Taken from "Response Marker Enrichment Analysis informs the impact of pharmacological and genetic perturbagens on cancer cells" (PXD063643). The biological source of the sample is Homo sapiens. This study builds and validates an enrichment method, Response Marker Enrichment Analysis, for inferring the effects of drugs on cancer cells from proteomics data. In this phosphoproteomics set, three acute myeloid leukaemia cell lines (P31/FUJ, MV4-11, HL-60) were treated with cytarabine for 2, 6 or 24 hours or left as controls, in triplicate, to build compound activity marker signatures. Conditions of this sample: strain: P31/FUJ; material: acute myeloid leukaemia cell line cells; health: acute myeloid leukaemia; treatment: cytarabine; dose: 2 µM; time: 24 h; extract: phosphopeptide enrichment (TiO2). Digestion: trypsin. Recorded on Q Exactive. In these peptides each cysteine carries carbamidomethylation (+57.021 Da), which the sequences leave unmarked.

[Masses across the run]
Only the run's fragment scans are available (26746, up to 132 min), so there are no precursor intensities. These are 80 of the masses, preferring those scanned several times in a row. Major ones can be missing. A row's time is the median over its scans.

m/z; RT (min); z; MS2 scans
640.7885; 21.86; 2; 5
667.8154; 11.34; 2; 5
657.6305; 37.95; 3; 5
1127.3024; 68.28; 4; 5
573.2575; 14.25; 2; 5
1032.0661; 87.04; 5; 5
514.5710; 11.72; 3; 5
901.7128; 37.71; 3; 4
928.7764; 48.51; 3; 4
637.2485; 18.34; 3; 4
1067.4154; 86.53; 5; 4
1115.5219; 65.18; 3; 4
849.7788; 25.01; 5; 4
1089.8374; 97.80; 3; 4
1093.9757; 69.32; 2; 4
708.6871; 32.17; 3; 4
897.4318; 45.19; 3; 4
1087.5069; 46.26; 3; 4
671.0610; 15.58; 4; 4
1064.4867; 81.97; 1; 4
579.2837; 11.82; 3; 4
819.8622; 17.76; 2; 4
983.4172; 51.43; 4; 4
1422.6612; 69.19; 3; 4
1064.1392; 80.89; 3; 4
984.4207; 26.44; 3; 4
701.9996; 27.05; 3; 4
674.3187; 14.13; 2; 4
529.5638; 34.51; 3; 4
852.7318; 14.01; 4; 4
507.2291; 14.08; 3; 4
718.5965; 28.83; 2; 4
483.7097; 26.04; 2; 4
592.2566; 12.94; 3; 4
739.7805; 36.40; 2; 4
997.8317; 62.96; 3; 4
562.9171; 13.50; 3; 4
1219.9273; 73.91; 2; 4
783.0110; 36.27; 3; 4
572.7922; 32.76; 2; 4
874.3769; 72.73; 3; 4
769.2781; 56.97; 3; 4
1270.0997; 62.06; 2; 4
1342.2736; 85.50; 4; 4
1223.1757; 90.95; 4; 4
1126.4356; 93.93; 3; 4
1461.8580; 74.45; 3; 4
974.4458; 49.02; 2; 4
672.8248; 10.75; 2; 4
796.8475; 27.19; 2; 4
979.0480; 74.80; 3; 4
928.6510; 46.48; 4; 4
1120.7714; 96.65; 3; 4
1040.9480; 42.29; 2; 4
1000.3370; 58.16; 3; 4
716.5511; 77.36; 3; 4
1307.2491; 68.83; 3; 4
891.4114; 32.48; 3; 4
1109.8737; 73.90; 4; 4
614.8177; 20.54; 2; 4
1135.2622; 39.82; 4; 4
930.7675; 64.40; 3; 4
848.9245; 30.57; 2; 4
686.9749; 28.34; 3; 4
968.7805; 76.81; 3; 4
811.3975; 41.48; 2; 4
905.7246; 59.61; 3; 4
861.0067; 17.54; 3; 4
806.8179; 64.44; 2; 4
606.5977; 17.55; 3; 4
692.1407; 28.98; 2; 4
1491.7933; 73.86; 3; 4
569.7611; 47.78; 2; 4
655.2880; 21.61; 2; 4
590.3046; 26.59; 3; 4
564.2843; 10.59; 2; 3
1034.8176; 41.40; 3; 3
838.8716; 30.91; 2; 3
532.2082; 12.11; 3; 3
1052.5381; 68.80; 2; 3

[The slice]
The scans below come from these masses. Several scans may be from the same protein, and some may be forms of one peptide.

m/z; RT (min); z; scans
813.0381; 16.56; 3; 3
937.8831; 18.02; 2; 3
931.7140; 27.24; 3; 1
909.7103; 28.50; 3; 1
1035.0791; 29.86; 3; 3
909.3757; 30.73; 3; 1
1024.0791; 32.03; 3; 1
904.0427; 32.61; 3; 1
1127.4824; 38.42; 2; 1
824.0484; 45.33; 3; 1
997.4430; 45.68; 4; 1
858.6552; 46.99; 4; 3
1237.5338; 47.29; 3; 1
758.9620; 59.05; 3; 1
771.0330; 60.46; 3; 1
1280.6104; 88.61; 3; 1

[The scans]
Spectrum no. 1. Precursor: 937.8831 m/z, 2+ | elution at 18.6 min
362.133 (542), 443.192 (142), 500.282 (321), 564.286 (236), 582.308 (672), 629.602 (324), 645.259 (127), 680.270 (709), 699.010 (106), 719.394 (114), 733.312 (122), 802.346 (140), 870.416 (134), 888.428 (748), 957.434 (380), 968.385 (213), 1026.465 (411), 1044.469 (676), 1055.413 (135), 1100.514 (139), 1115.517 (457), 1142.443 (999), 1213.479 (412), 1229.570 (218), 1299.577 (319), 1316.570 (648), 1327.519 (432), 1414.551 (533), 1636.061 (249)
Call: METVSNASSSSNPSS[Phospho]PGR (0.70); else METVSNASSSSNPS[Phospho]SPGR (0.20)
Localization is not certain.
Fragment assignments (best match): 1142.443 is y11 | 680.270 is y6 | 1044.469 is y11-H3PO4 | 582.308 is y6-H3PO4 | 1316.570 is y14-H3PO4 | 362.133 is b3 | 1414.551 is y14 | 1115.517 is y12-H3PO4 | 1327.519 is y13 | 1213.479 is y12 | 957.434 is y10-H3PO4 | 968.385 is y9 | 443.192 is b4-H2O | 802.346 is b8-H2O | 1055.413 is y10 | 870.416 is y9-H3PO4 | 645.259 is b6-NH3 | 733.312 is b7

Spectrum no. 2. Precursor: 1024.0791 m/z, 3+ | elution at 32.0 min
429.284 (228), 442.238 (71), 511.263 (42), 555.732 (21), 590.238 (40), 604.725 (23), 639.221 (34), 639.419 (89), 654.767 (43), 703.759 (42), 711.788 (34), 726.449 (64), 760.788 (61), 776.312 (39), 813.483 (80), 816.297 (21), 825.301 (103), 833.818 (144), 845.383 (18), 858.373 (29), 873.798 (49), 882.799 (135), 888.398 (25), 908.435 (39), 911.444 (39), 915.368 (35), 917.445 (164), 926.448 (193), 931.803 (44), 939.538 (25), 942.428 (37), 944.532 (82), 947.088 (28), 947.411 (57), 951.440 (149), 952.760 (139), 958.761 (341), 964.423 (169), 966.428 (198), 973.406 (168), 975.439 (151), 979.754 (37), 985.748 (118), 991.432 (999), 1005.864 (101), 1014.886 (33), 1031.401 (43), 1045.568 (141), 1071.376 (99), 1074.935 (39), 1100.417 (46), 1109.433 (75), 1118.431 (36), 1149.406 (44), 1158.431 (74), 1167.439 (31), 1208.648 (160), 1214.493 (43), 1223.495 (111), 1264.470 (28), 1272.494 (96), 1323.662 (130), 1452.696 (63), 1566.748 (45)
Call: GRLDS[Phospho]SEMDHS[Phospho]ENEDYTMSSPLPGKK (0.75); else GRLDSS[Phospho]EMDHS[Phospho]ENEDYTMSSPLPGKK (0.20)
Localization is not certain.
Fragment assignments (best match): 991.432 is prec-H3PO4+++ | 429.284 is y4 | 973.406 is b9-H3PO4 | 1208.648 is y11 | 951.440 is y17-H3PO4++ | 1045.568 is y10 | 882.799 is b15-H3PO4++ | 1323.662 is y12 | 825.301 is b7 | 1071.376 is b9 | 1272.494 is b22-H3PO4++ | 639.419 is y6 | 944.532 is y9 | 813.483 is y8 | 442.238 is b4 | 726.449 is y7 | 1452.696 is y13 | 760.788 is b13-H3PO4++ | 1566.748 is y14 | 931.803 is b15++ | 511.263 is b5-H3PO4 | 703.759 is b12-H3PO4++ | 1014.886 is b17-H3PO4++ | 1167.439 is b20-H3PO4++ | 858.373 is b8-H3PO4 | 604.725 is b10++ | 555.732 is b10-H3PO4++

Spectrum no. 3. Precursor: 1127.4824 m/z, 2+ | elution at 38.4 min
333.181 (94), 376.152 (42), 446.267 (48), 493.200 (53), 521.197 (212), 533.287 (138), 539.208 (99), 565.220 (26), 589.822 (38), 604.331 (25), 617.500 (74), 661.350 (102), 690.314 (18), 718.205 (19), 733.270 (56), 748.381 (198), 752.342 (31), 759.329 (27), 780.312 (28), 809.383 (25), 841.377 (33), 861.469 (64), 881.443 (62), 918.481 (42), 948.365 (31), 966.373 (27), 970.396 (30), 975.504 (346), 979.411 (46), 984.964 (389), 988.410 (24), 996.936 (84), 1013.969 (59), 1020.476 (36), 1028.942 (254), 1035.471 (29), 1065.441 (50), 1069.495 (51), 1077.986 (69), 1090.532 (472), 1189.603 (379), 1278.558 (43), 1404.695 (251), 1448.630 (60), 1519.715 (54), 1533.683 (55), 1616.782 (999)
Call: EGPGS[Phospho]EPDSQVDGGLSGASLGEK at M+1 (0.99)
Fragment assignments: 1616.782 is y17 | 1090.532 is y12 | 984.964 is y21-H3PO4++ | 1189.603 is y13 | 975.504 is y11 | 1404.695 is y15 | 748.381 is y8 | 533.287 is y5 | 661.350 is y7 | 539.208 is b6-H3PO4 | 333.181 is y3 | 1077.986 is prec-H3PO4++ | 861.469 is y9 | 1519.715 is y16 | 1065.441 is b11-H3PO4 | 446.267 is y4 | 918.481 is y10 | 966.373 is b10-H3PO4 | 604.331 is y6

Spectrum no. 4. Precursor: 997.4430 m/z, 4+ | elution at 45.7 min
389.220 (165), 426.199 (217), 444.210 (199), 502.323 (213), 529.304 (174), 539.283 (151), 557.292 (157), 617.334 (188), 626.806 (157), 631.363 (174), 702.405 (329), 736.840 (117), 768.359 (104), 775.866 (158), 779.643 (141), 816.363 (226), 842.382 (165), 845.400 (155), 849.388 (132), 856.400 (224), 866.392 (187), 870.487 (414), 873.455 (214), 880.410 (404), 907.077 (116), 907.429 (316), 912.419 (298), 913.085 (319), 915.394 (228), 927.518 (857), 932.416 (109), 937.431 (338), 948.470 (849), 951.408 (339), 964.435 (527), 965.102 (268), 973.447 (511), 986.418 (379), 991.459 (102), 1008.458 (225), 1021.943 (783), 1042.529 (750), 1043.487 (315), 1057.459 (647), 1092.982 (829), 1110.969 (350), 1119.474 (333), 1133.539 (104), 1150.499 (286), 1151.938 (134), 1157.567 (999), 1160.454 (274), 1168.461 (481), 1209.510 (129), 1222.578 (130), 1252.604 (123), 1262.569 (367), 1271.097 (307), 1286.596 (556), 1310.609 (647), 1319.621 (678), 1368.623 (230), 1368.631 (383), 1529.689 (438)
Call: FKRPQFS[Phospho]PTGDCQAEAAAAANGTGGEEDDGPAAELLEK at M+1 (0.60); else FKRPQFS[Phospho]PTGDCQAEAAAAAN[Deamidated]GTGGEEDDGPAAELLEK (0.20); else FKRPQFSPT[Phospho]GDCQAEAAAAANGTGGEEDDGPAAELLEK at M+1 (0.05)
Fragment assignments (best match): 1157.567 is y11 | 927.518 is y9 | 1092.982 is b20++ | 1021.943 is b18++ | 1042.529 is y10 | 1057.459 is b19++ | 1286.596 is y12 | 1529.689 is y15 | 870.487 is y8 | 986.418 is b17++ | 937.431 is b17-H3PO4++ | 702.405 is y6 | 1043.487 is y22++ | 915.394 is b15++ | 1008.458 is b19-H3PO4++ | 502.323 is y4 | 866.392 is b15-H3PO4++ | 631.363 is y5 | 736.840 is y14++

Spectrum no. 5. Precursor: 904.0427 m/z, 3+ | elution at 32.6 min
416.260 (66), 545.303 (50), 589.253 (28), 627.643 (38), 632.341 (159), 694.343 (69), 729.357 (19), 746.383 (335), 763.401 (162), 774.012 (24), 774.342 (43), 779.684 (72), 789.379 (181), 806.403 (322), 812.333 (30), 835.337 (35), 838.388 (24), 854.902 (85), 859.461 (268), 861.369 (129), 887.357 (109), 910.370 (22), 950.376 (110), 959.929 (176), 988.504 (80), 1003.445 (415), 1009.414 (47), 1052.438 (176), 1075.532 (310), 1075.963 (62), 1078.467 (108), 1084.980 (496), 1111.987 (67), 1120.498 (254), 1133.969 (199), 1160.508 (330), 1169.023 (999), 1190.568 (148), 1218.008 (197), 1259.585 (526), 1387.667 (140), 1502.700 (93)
Call: GSMPAYSGNNMDKS[Phospho]DSELNSEVAAR (0.95)
Fragment assignments: 1169.023 is y22-H3PO4++ | 1259.585 is y12-H3PO4 | 1084.980 is y20-H3PO4++ | 1003.445 is y19-H3PO4++ | 746.383 is y7 | 1075.532 is y10 | 859.461 is y8 | 1120.498 is y21-H3PO4++ | 1133.969 is y20++ | 1218.008 is y22++ | 959.929 is y18-H3PO4++ | 1052.438 is y19++ | 632.341 is y6 | 1190.568 is y11 | 1387.667 is y13-H3PO4 | 1502.700 is y14-H3PO4 | 988.504 is y9 | 694.343 is y13-H3PO4++ | 416.260 is y4 | 545.303 is y5 | 589.253 is b6-H2O | 729.357 is y7-NH3

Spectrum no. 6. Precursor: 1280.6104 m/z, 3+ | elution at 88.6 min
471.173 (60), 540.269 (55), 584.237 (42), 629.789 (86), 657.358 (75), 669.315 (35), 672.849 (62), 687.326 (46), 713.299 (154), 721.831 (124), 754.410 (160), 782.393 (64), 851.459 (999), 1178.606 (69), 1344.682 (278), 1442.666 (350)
Call: EIDLESIFSLNPDLVPDEEIEPS[Phospho]PETPPPPASSAK (0.50); else EIDLESIFSLNPDLVPDEEIEPSPET[Phospho]PPPPASSAK (0.10); else another sequence or form (0.40)
Localization is not certain.
Fragment assignments (best match): 851.459 is y9 | 1442.666 is y14 | 1344.682 is y14-H3PO4 | 754.410 is y8 | 713.299 is int. PDEEIE | 721.831 is y14++ | 657.358 is y7 | 1178.606 is y12 | 782.393 is b7-H2O | 672.849 is y14-H3PO4++ | 471.173 is int. PDEE | 687.326 is b6 | 669.315 is b6-H2O

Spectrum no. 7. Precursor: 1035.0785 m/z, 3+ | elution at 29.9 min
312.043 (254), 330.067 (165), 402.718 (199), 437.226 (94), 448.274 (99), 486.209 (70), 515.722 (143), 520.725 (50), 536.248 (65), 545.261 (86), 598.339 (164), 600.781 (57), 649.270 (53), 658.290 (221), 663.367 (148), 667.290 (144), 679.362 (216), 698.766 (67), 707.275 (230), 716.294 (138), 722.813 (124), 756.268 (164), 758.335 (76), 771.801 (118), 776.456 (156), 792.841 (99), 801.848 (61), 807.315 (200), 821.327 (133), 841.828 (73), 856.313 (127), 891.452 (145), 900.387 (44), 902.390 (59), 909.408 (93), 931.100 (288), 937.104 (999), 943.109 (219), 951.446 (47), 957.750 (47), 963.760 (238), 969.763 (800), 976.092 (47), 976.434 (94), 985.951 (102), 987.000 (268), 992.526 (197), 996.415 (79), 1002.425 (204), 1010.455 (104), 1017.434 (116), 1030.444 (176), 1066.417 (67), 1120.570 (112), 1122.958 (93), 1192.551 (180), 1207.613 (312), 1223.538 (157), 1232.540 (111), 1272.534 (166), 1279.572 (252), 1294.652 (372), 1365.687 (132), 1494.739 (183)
Call: RGLRDS[Phospho]HS[Phospho]S[Phospho]EEDEASSQTDLSQTISK (0.85); else another sequence or form (0.15)
Fragment assignments: 1294.652 is y12 | 1207.613 is y11 | 1002.425 is prec-H3PO4+++ | 402.718 is b7-H3PO4++ | 992.526 is y9 | 1494.739 is y14 | 598.339 is b5 | 756.268 is b12-H3PO4++ | 776.456 is y7 | 663.367 is y6 | 1365.687 is y13 | 856.313 is b14-H3PO4++ | 1120.570 is y10 | 448.274 is y4 | 486.209 is b8-H3PO4++ | 698.766 is b11-H3PO4++ | 902.390 is b7

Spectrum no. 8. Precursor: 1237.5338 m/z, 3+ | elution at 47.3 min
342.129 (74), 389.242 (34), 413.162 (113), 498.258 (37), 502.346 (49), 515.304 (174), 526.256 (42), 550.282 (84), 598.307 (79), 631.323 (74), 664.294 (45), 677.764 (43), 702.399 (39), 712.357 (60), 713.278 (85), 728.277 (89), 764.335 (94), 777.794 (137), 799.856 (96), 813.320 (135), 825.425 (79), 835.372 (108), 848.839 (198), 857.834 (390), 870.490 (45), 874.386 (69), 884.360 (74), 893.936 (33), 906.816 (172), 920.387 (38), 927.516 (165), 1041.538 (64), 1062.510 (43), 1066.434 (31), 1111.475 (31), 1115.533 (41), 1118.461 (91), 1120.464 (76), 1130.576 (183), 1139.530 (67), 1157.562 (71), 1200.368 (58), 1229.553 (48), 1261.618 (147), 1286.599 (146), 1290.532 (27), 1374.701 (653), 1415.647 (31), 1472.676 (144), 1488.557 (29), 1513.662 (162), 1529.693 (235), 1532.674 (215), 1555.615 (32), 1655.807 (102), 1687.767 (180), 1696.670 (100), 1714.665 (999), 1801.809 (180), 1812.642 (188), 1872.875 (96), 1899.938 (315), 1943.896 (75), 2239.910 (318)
Call: RPQFS[Phospho]PTGDCQAEAAAAANGTGGEEDDGPAAELLEK (0.90); else RPQFSPT[Phospho]GDCQAEAAAAANGTGGEEDDGPAAELLEK (0.10)
Localization is not certain.
Fragment assignments (best match): 1529.693 is y15 | 848.839 is b15++ | 1801.809 is y18 | 1687.767 is y17 | 927.516 is y9 | 1286.599 is y12 | 1472.676 is y14 | 777.794 is b13++ | 813.320 is b14++ | 835.372 is b16-H3PO4++ | 1696.670 is b15 | 1872.875 is y19 | 799.856 is b15-H3PO4++ | 764.335 is b14-H3PO4++ | 713.278 is b12++ | 598.307 is b5-H3PO4 | 1943.896 is y20 | 884.360 is b16++ | 1157.562 is y11 | 870.490 is y8 | 664.294 is b12-H3PO4++ | 677.764 is b11++ | 702.399 is y6 | 389.242 is y3 | 1415.647 is y13 | 1066.434 is b9

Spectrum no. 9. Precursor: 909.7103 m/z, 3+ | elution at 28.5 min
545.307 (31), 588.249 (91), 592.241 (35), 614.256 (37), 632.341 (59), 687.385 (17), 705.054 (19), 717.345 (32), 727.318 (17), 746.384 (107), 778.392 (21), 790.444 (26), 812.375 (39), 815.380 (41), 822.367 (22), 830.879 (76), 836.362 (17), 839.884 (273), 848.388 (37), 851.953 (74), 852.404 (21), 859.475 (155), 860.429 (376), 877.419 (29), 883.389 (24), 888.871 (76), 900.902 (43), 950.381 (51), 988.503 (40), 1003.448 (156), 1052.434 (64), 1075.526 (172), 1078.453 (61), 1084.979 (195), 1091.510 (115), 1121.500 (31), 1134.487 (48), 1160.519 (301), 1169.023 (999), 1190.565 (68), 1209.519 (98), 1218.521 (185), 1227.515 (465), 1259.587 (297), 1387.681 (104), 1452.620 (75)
Call: GSM[Oxidation]PAYSGNNMDKS[Phospho]DSELNSEVAAR at M+1 (0.90); else GSM[Oxidation]PAYS[Phospho]GNNMDKSDSELNSEVAAR at M+1 (0.10)
Localization is not certain.
Fragment assignments (best match): 1169.023 is y22-H3PO4++ | 1227.515 is b24-H3PO4++ | 1259.587 is y12-H3PO4 | 1084.979 is y20-H3PO4++ | 1075.526 is y10 | 1003.448 is y19-H3PO4++ | 859.475 is y8 | 746.384 is y7 | 1387.681 is y13-H3PO4 | 1209.519 is y22-NH3++ | 1190.565 is y11 | 1052.434 is y19++ | 632.341 is y6 | 988.503 is y9 | 545.307 is y5

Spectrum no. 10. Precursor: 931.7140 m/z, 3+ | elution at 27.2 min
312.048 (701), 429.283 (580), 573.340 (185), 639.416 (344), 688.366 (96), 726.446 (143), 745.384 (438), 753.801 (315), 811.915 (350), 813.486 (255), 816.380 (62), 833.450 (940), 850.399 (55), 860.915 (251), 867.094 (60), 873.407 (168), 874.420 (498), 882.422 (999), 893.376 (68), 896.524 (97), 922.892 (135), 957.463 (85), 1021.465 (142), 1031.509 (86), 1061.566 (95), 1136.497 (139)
Call: LDSSEMDHS[Phospho]ENEDYTM[Oxidation]SSPLPGKK (0.20); else LDSS[Phospho]EMDHSENEDYTM[Oxidation]SSPLPGKK (0.15); else LDS[Phospho]SEMDHSENEDYTM[Oxidation]SSPLPGKK (0.15); else another sequence or form (0.50)
Localization is not certain.
Fragment assignments (best match): 429.283 is y4 | 639.416 is y6 | 813.486 is y8 | 726.446 is y7 | 896.524 is y9-CH4SO | 1061.566 is y10

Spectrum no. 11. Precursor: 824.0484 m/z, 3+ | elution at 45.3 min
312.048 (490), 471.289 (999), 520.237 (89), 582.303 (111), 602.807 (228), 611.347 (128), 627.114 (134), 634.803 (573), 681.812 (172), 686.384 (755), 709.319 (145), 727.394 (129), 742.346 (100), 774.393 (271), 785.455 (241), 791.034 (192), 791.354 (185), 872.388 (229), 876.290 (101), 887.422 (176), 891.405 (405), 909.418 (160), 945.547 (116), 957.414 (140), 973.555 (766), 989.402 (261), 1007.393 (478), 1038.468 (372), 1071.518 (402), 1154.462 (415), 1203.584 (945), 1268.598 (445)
Call: KYSS[Phospho]CSTIFLDDSTVSQPNLK (0.25); else KYS[Phospho]SCSTIFLDDSTVSQPNLK (0.25); else KYSSCS[Phospho]TIFLDDSTVSQPNLK (0.20); else KY[Phospho]SSCSTIFLDDSTVSQPNLK (0.15); else another sequence or form (0.15)
Localization is not certain.
Fragment assignments (best match): 471.289 is y4 | 1203.584 is y11 | 686.384 is y6 | 1007.393 is b8 | 1154.462 is b9 | 785.455 is y7 | 909.418 is b8-H3PO4 | 876.290 is b7-H2O

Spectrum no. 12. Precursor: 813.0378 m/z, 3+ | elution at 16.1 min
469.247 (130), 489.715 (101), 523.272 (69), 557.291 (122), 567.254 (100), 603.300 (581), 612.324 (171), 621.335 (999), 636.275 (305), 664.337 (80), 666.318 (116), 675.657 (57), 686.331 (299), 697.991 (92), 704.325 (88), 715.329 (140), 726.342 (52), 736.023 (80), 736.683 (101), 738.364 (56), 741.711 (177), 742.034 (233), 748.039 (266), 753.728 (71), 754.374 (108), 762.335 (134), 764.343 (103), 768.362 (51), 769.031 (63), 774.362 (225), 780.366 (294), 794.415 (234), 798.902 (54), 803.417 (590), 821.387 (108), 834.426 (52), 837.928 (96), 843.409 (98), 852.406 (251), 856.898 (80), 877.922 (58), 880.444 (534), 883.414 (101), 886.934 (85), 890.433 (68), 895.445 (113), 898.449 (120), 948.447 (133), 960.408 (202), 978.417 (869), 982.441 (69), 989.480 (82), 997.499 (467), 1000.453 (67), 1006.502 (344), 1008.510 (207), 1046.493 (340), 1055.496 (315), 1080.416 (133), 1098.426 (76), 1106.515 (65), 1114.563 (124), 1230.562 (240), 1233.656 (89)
Call: TKPTQAAGPSS[Phospho]PQKPPT[Phospho]PEETK (0.70); else TKPTQAAGPS[Phospho]SPQKPPT[Phospho]PEETK (0.20); else another sequence or form (0.10)
Localization is not certain.
Fragment assignments (best match): 978.417 is y8 | 603.300 is y5 | 880.444 is y8-H3PO4 | 1046.493 is b20-H3PO4++ | 1055.496 is y20-H3PO4++ | 686.331 is y6-H3PO4 | 1008.510 is b11-H3PO4 | 960.408 is y8-H2O | 666.318 is y11++ | 821.387 is y15-H3PO4++ | 489.715 is y8++ | 1233.656 is y11-H3PO4 | 856.898 is y16-H3PO4++ | 1106.515 is y9

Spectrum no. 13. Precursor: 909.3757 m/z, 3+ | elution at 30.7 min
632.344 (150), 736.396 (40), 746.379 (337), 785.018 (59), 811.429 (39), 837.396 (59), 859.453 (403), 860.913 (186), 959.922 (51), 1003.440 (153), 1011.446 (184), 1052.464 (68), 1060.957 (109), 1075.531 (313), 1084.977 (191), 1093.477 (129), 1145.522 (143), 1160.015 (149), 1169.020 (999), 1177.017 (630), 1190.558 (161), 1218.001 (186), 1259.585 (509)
Compared with scan 5, the neutral mass is about 16.00 Da heavier. Shared peaks include scan 5's y6, y7, y8, y10, y11 and y22++.
Call: GSM[Oxidation]PAYSGNNMDKS[Phospho]DSELNSEVAAR (0.80); else GSM[Oxidation]PAYS[Phospho]GNNMDKSDSELNSEVAAR (0.10)
Localization is not certain.
Fragment assignments (best match): 1169.020 is y22-H3PO4++ | 1259.585 is y12-H3PO4 | 859.453 is y8 | 746.379 is y7 | 1075.531 is y10 | 1084.977 is y20-H3PO4++ | 1218.001 is y22++ | 1190.558 is y11 | 1003.440 is y19-H3PO4++ | 632.344 is y6 | 959.922 is y18-H3PO4++

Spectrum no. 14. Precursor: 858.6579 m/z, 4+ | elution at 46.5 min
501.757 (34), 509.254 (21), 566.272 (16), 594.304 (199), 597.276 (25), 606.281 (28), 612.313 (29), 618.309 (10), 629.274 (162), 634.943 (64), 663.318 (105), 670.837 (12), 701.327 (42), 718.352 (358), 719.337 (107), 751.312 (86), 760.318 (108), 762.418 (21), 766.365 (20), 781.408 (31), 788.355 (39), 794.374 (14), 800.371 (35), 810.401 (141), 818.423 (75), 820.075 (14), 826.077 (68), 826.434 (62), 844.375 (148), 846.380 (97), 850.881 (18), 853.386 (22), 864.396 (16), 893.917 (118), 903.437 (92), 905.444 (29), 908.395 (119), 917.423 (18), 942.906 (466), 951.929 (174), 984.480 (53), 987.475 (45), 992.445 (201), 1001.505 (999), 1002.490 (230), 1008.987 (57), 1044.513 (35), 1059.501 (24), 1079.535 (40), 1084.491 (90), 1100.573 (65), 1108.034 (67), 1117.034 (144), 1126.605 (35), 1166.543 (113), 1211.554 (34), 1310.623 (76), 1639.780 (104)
Call: RVS[Phospho]GPDPKPGSNCSPAQSVLSEVPSVPTNGMAK at M+1 (0.40); else RVSGPDPKPGSNCS[Phospho]PAQSVLSEVPSVPTNGMAK at M+1 (0.40); else RVSGPDPKPGS[Phospho]NCSPAQSVLSEVPSVPTNGMAK at M+1 (0.10)
Localization is not certain.
Fragment assignments (best match): 1001.505 is y10 | 942.906 is b18-H2O++ | 718.352 is y7 | 992.445 is b19-H2O++ | 594.304 is b6-H3PO4 | 844.375 is b16++ | 1117.034 is b22-H3PO4++ | 908.395 is b17++ | 760.318 is b14++ | 751.312 is b14-H2O++ | 1100.573 is y11 | 634.943 is b18+++ | 1008.987 is b20-H3PO4++ | 984.480 is y29+++ | 701.327 is y7-NH3 | 917.423 is b8

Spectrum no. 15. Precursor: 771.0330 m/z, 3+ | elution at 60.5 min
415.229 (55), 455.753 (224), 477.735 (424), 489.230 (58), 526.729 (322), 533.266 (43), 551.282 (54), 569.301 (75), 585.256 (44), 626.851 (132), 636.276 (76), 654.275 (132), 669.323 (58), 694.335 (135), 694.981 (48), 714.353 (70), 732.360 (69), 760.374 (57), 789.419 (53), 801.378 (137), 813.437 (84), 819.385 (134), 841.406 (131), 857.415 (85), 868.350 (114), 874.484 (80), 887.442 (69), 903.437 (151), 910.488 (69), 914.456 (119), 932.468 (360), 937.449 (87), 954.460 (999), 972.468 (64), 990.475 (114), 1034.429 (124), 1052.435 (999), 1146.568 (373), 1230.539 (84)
Call: VGSPLDYSLVDLPSTNGQS[Phospho]PGK (0.85); else another sequence or form (0.15)
Fragment assignments: 954.460 is y10-H3PO4 | 1052.435 is y10 | 477.735 is y10-H3PO4++ | 1146.568 is b11 | 932.468 is b9 | 526.729 is y10++ | 801.378 is b8-H2O | 819.385 is b8 | 1034.429 is y10-H2O | 914.456 is b9-H2O | 868.350 is y8 | 857.415 is y9-H3PO4 | 569.301 is b6 | 714.353 is b7-H2O | 732.360 is b7 | 489.230 is int. PLDY | 669.323 is y7-H3PO4 | 551.282 is b6-H2O

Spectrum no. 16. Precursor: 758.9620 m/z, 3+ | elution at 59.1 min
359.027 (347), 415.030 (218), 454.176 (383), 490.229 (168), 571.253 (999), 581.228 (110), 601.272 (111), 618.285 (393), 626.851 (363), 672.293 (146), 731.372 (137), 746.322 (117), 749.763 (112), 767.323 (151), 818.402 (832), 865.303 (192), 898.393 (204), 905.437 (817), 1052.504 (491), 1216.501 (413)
Call: S[Phospho]VAS[Phospho]NQSEMEFSSLQDMPK (0.30); else S[Phospho]VASNQS[Phospho]EMEFSSLQDMPK (0.30); else SVAS[Phospho]NQS[Phospho]EMEFSSLQDMPK (0.25)
Localization is not certain.
Fragment assignments (best match): 818.402 is y7 | 905.437 is y8 | 1052.504 is y9 | 618.285 is y5 | 865.303 is b8-H3PO4 | 490.229 is y4 | 731.372 is y6

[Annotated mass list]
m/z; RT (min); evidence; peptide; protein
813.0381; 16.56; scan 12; TKPTQAAGPSS[Phospho]PQKPPT[Phospho]PEETK (site uncertain); XRCC1
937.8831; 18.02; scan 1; METVSNASSSSNPSS[Phospho]PGR (site uncertain); PDS5B
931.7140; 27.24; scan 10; LDSSEMDHS[Phospho]ENEDYTM[Oxidation]SSPLPGKK (only a guess); PDS5B, if the peptide is right
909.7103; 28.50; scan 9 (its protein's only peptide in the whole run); GSM[Oxidation]PAYSGNNMDKS[Phospho]DSELNSEVAAR at M+1 (site uncertain); CYBRD1 (rests on one peptide)
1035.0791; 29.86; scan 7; RGLRDS[Phospho]HS[Phospho]S[Phospho]EEDEASSQTDLSQTISK; TOR1AIP1
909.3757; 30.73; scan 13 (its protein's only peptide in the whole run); GSM[Oxidation]PAYSGNNMDKS[Phospho]DSELNSEVAAR (site uncertain); CYBRD1 (rests on one peptide)
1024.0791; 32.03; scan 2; GRLDS[Phospho]SEMDHS[Phospho]ENEDYTMSSPLPGKK (site uncertain); PDS5B
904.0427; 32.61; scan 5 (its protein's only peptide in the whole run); GSMPAYSGNNMDKS[Phospho]DSELNSEVAAR; CYBRD1 (rests on one peptide)
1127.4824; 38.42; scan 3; EGPGS[Phospho]EPDSQVDGGLSGASLGEK at M+1; PRRC2B
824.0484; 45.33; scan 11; KYSS[Phospho]CSTIFLDDSTVSQPNLK (site uncertain); CCNY
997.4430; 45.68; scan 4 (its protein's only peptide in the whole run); FKRPQFS[Phospho]PTGDCQAEAAAAANGTGGEEDDGPAAELLEK at M+1 (modification uncertain); HEATR3 (rests on one peptide)
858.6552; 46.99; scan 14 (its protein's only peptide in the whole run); RVS[Phospho]GPDPKPGSNCSPAQSVLSEVPSVPTNGMAK at M+1 (site uncertain); UBA1 (rests on one peptide)
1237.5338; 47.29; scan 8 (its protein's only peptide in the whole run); RPQFS[Phospho]PTGDCQAEAAAAANGTGGEEDDGPAAELLEK (site uncertain); HEATR3 (rests on one peptide)
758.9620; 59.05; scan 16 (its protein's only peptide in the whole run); S[Phospho]VAS[Phospho]NQSEMEFSSLQDMPK (site uncertain); CCAR2 (rests on one peptide)
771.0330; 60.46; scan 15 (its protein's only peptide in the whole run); VGSPLDYSLVDLPSTNGQS[Phospho]PGK; RSF1 (rests on one peptide)
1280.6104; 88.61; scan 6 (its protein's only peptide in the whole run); EIDLESIFSLNPDLVPDEEIEPS[Phospho]PETPPPPASSAK (uncertain); KIF2A, if the peptide is right (rests on one peptide)

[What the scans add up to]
- Scans 1 and 2: 2 peptides of Sister chromatid cohesion protein PDS5 homolog B (PDS5B, Q9NTI5). These scans cover residues 1152-1169 and 1172-1197 of its 1447 residues. Scan 10 may belong here too.
- Scans 4 and 8: 2 peptides of HEAT repeat-containing protein 3 (HEATR3, Q7Z4Q2). These scans cover residues 9-46 of its 680 residues.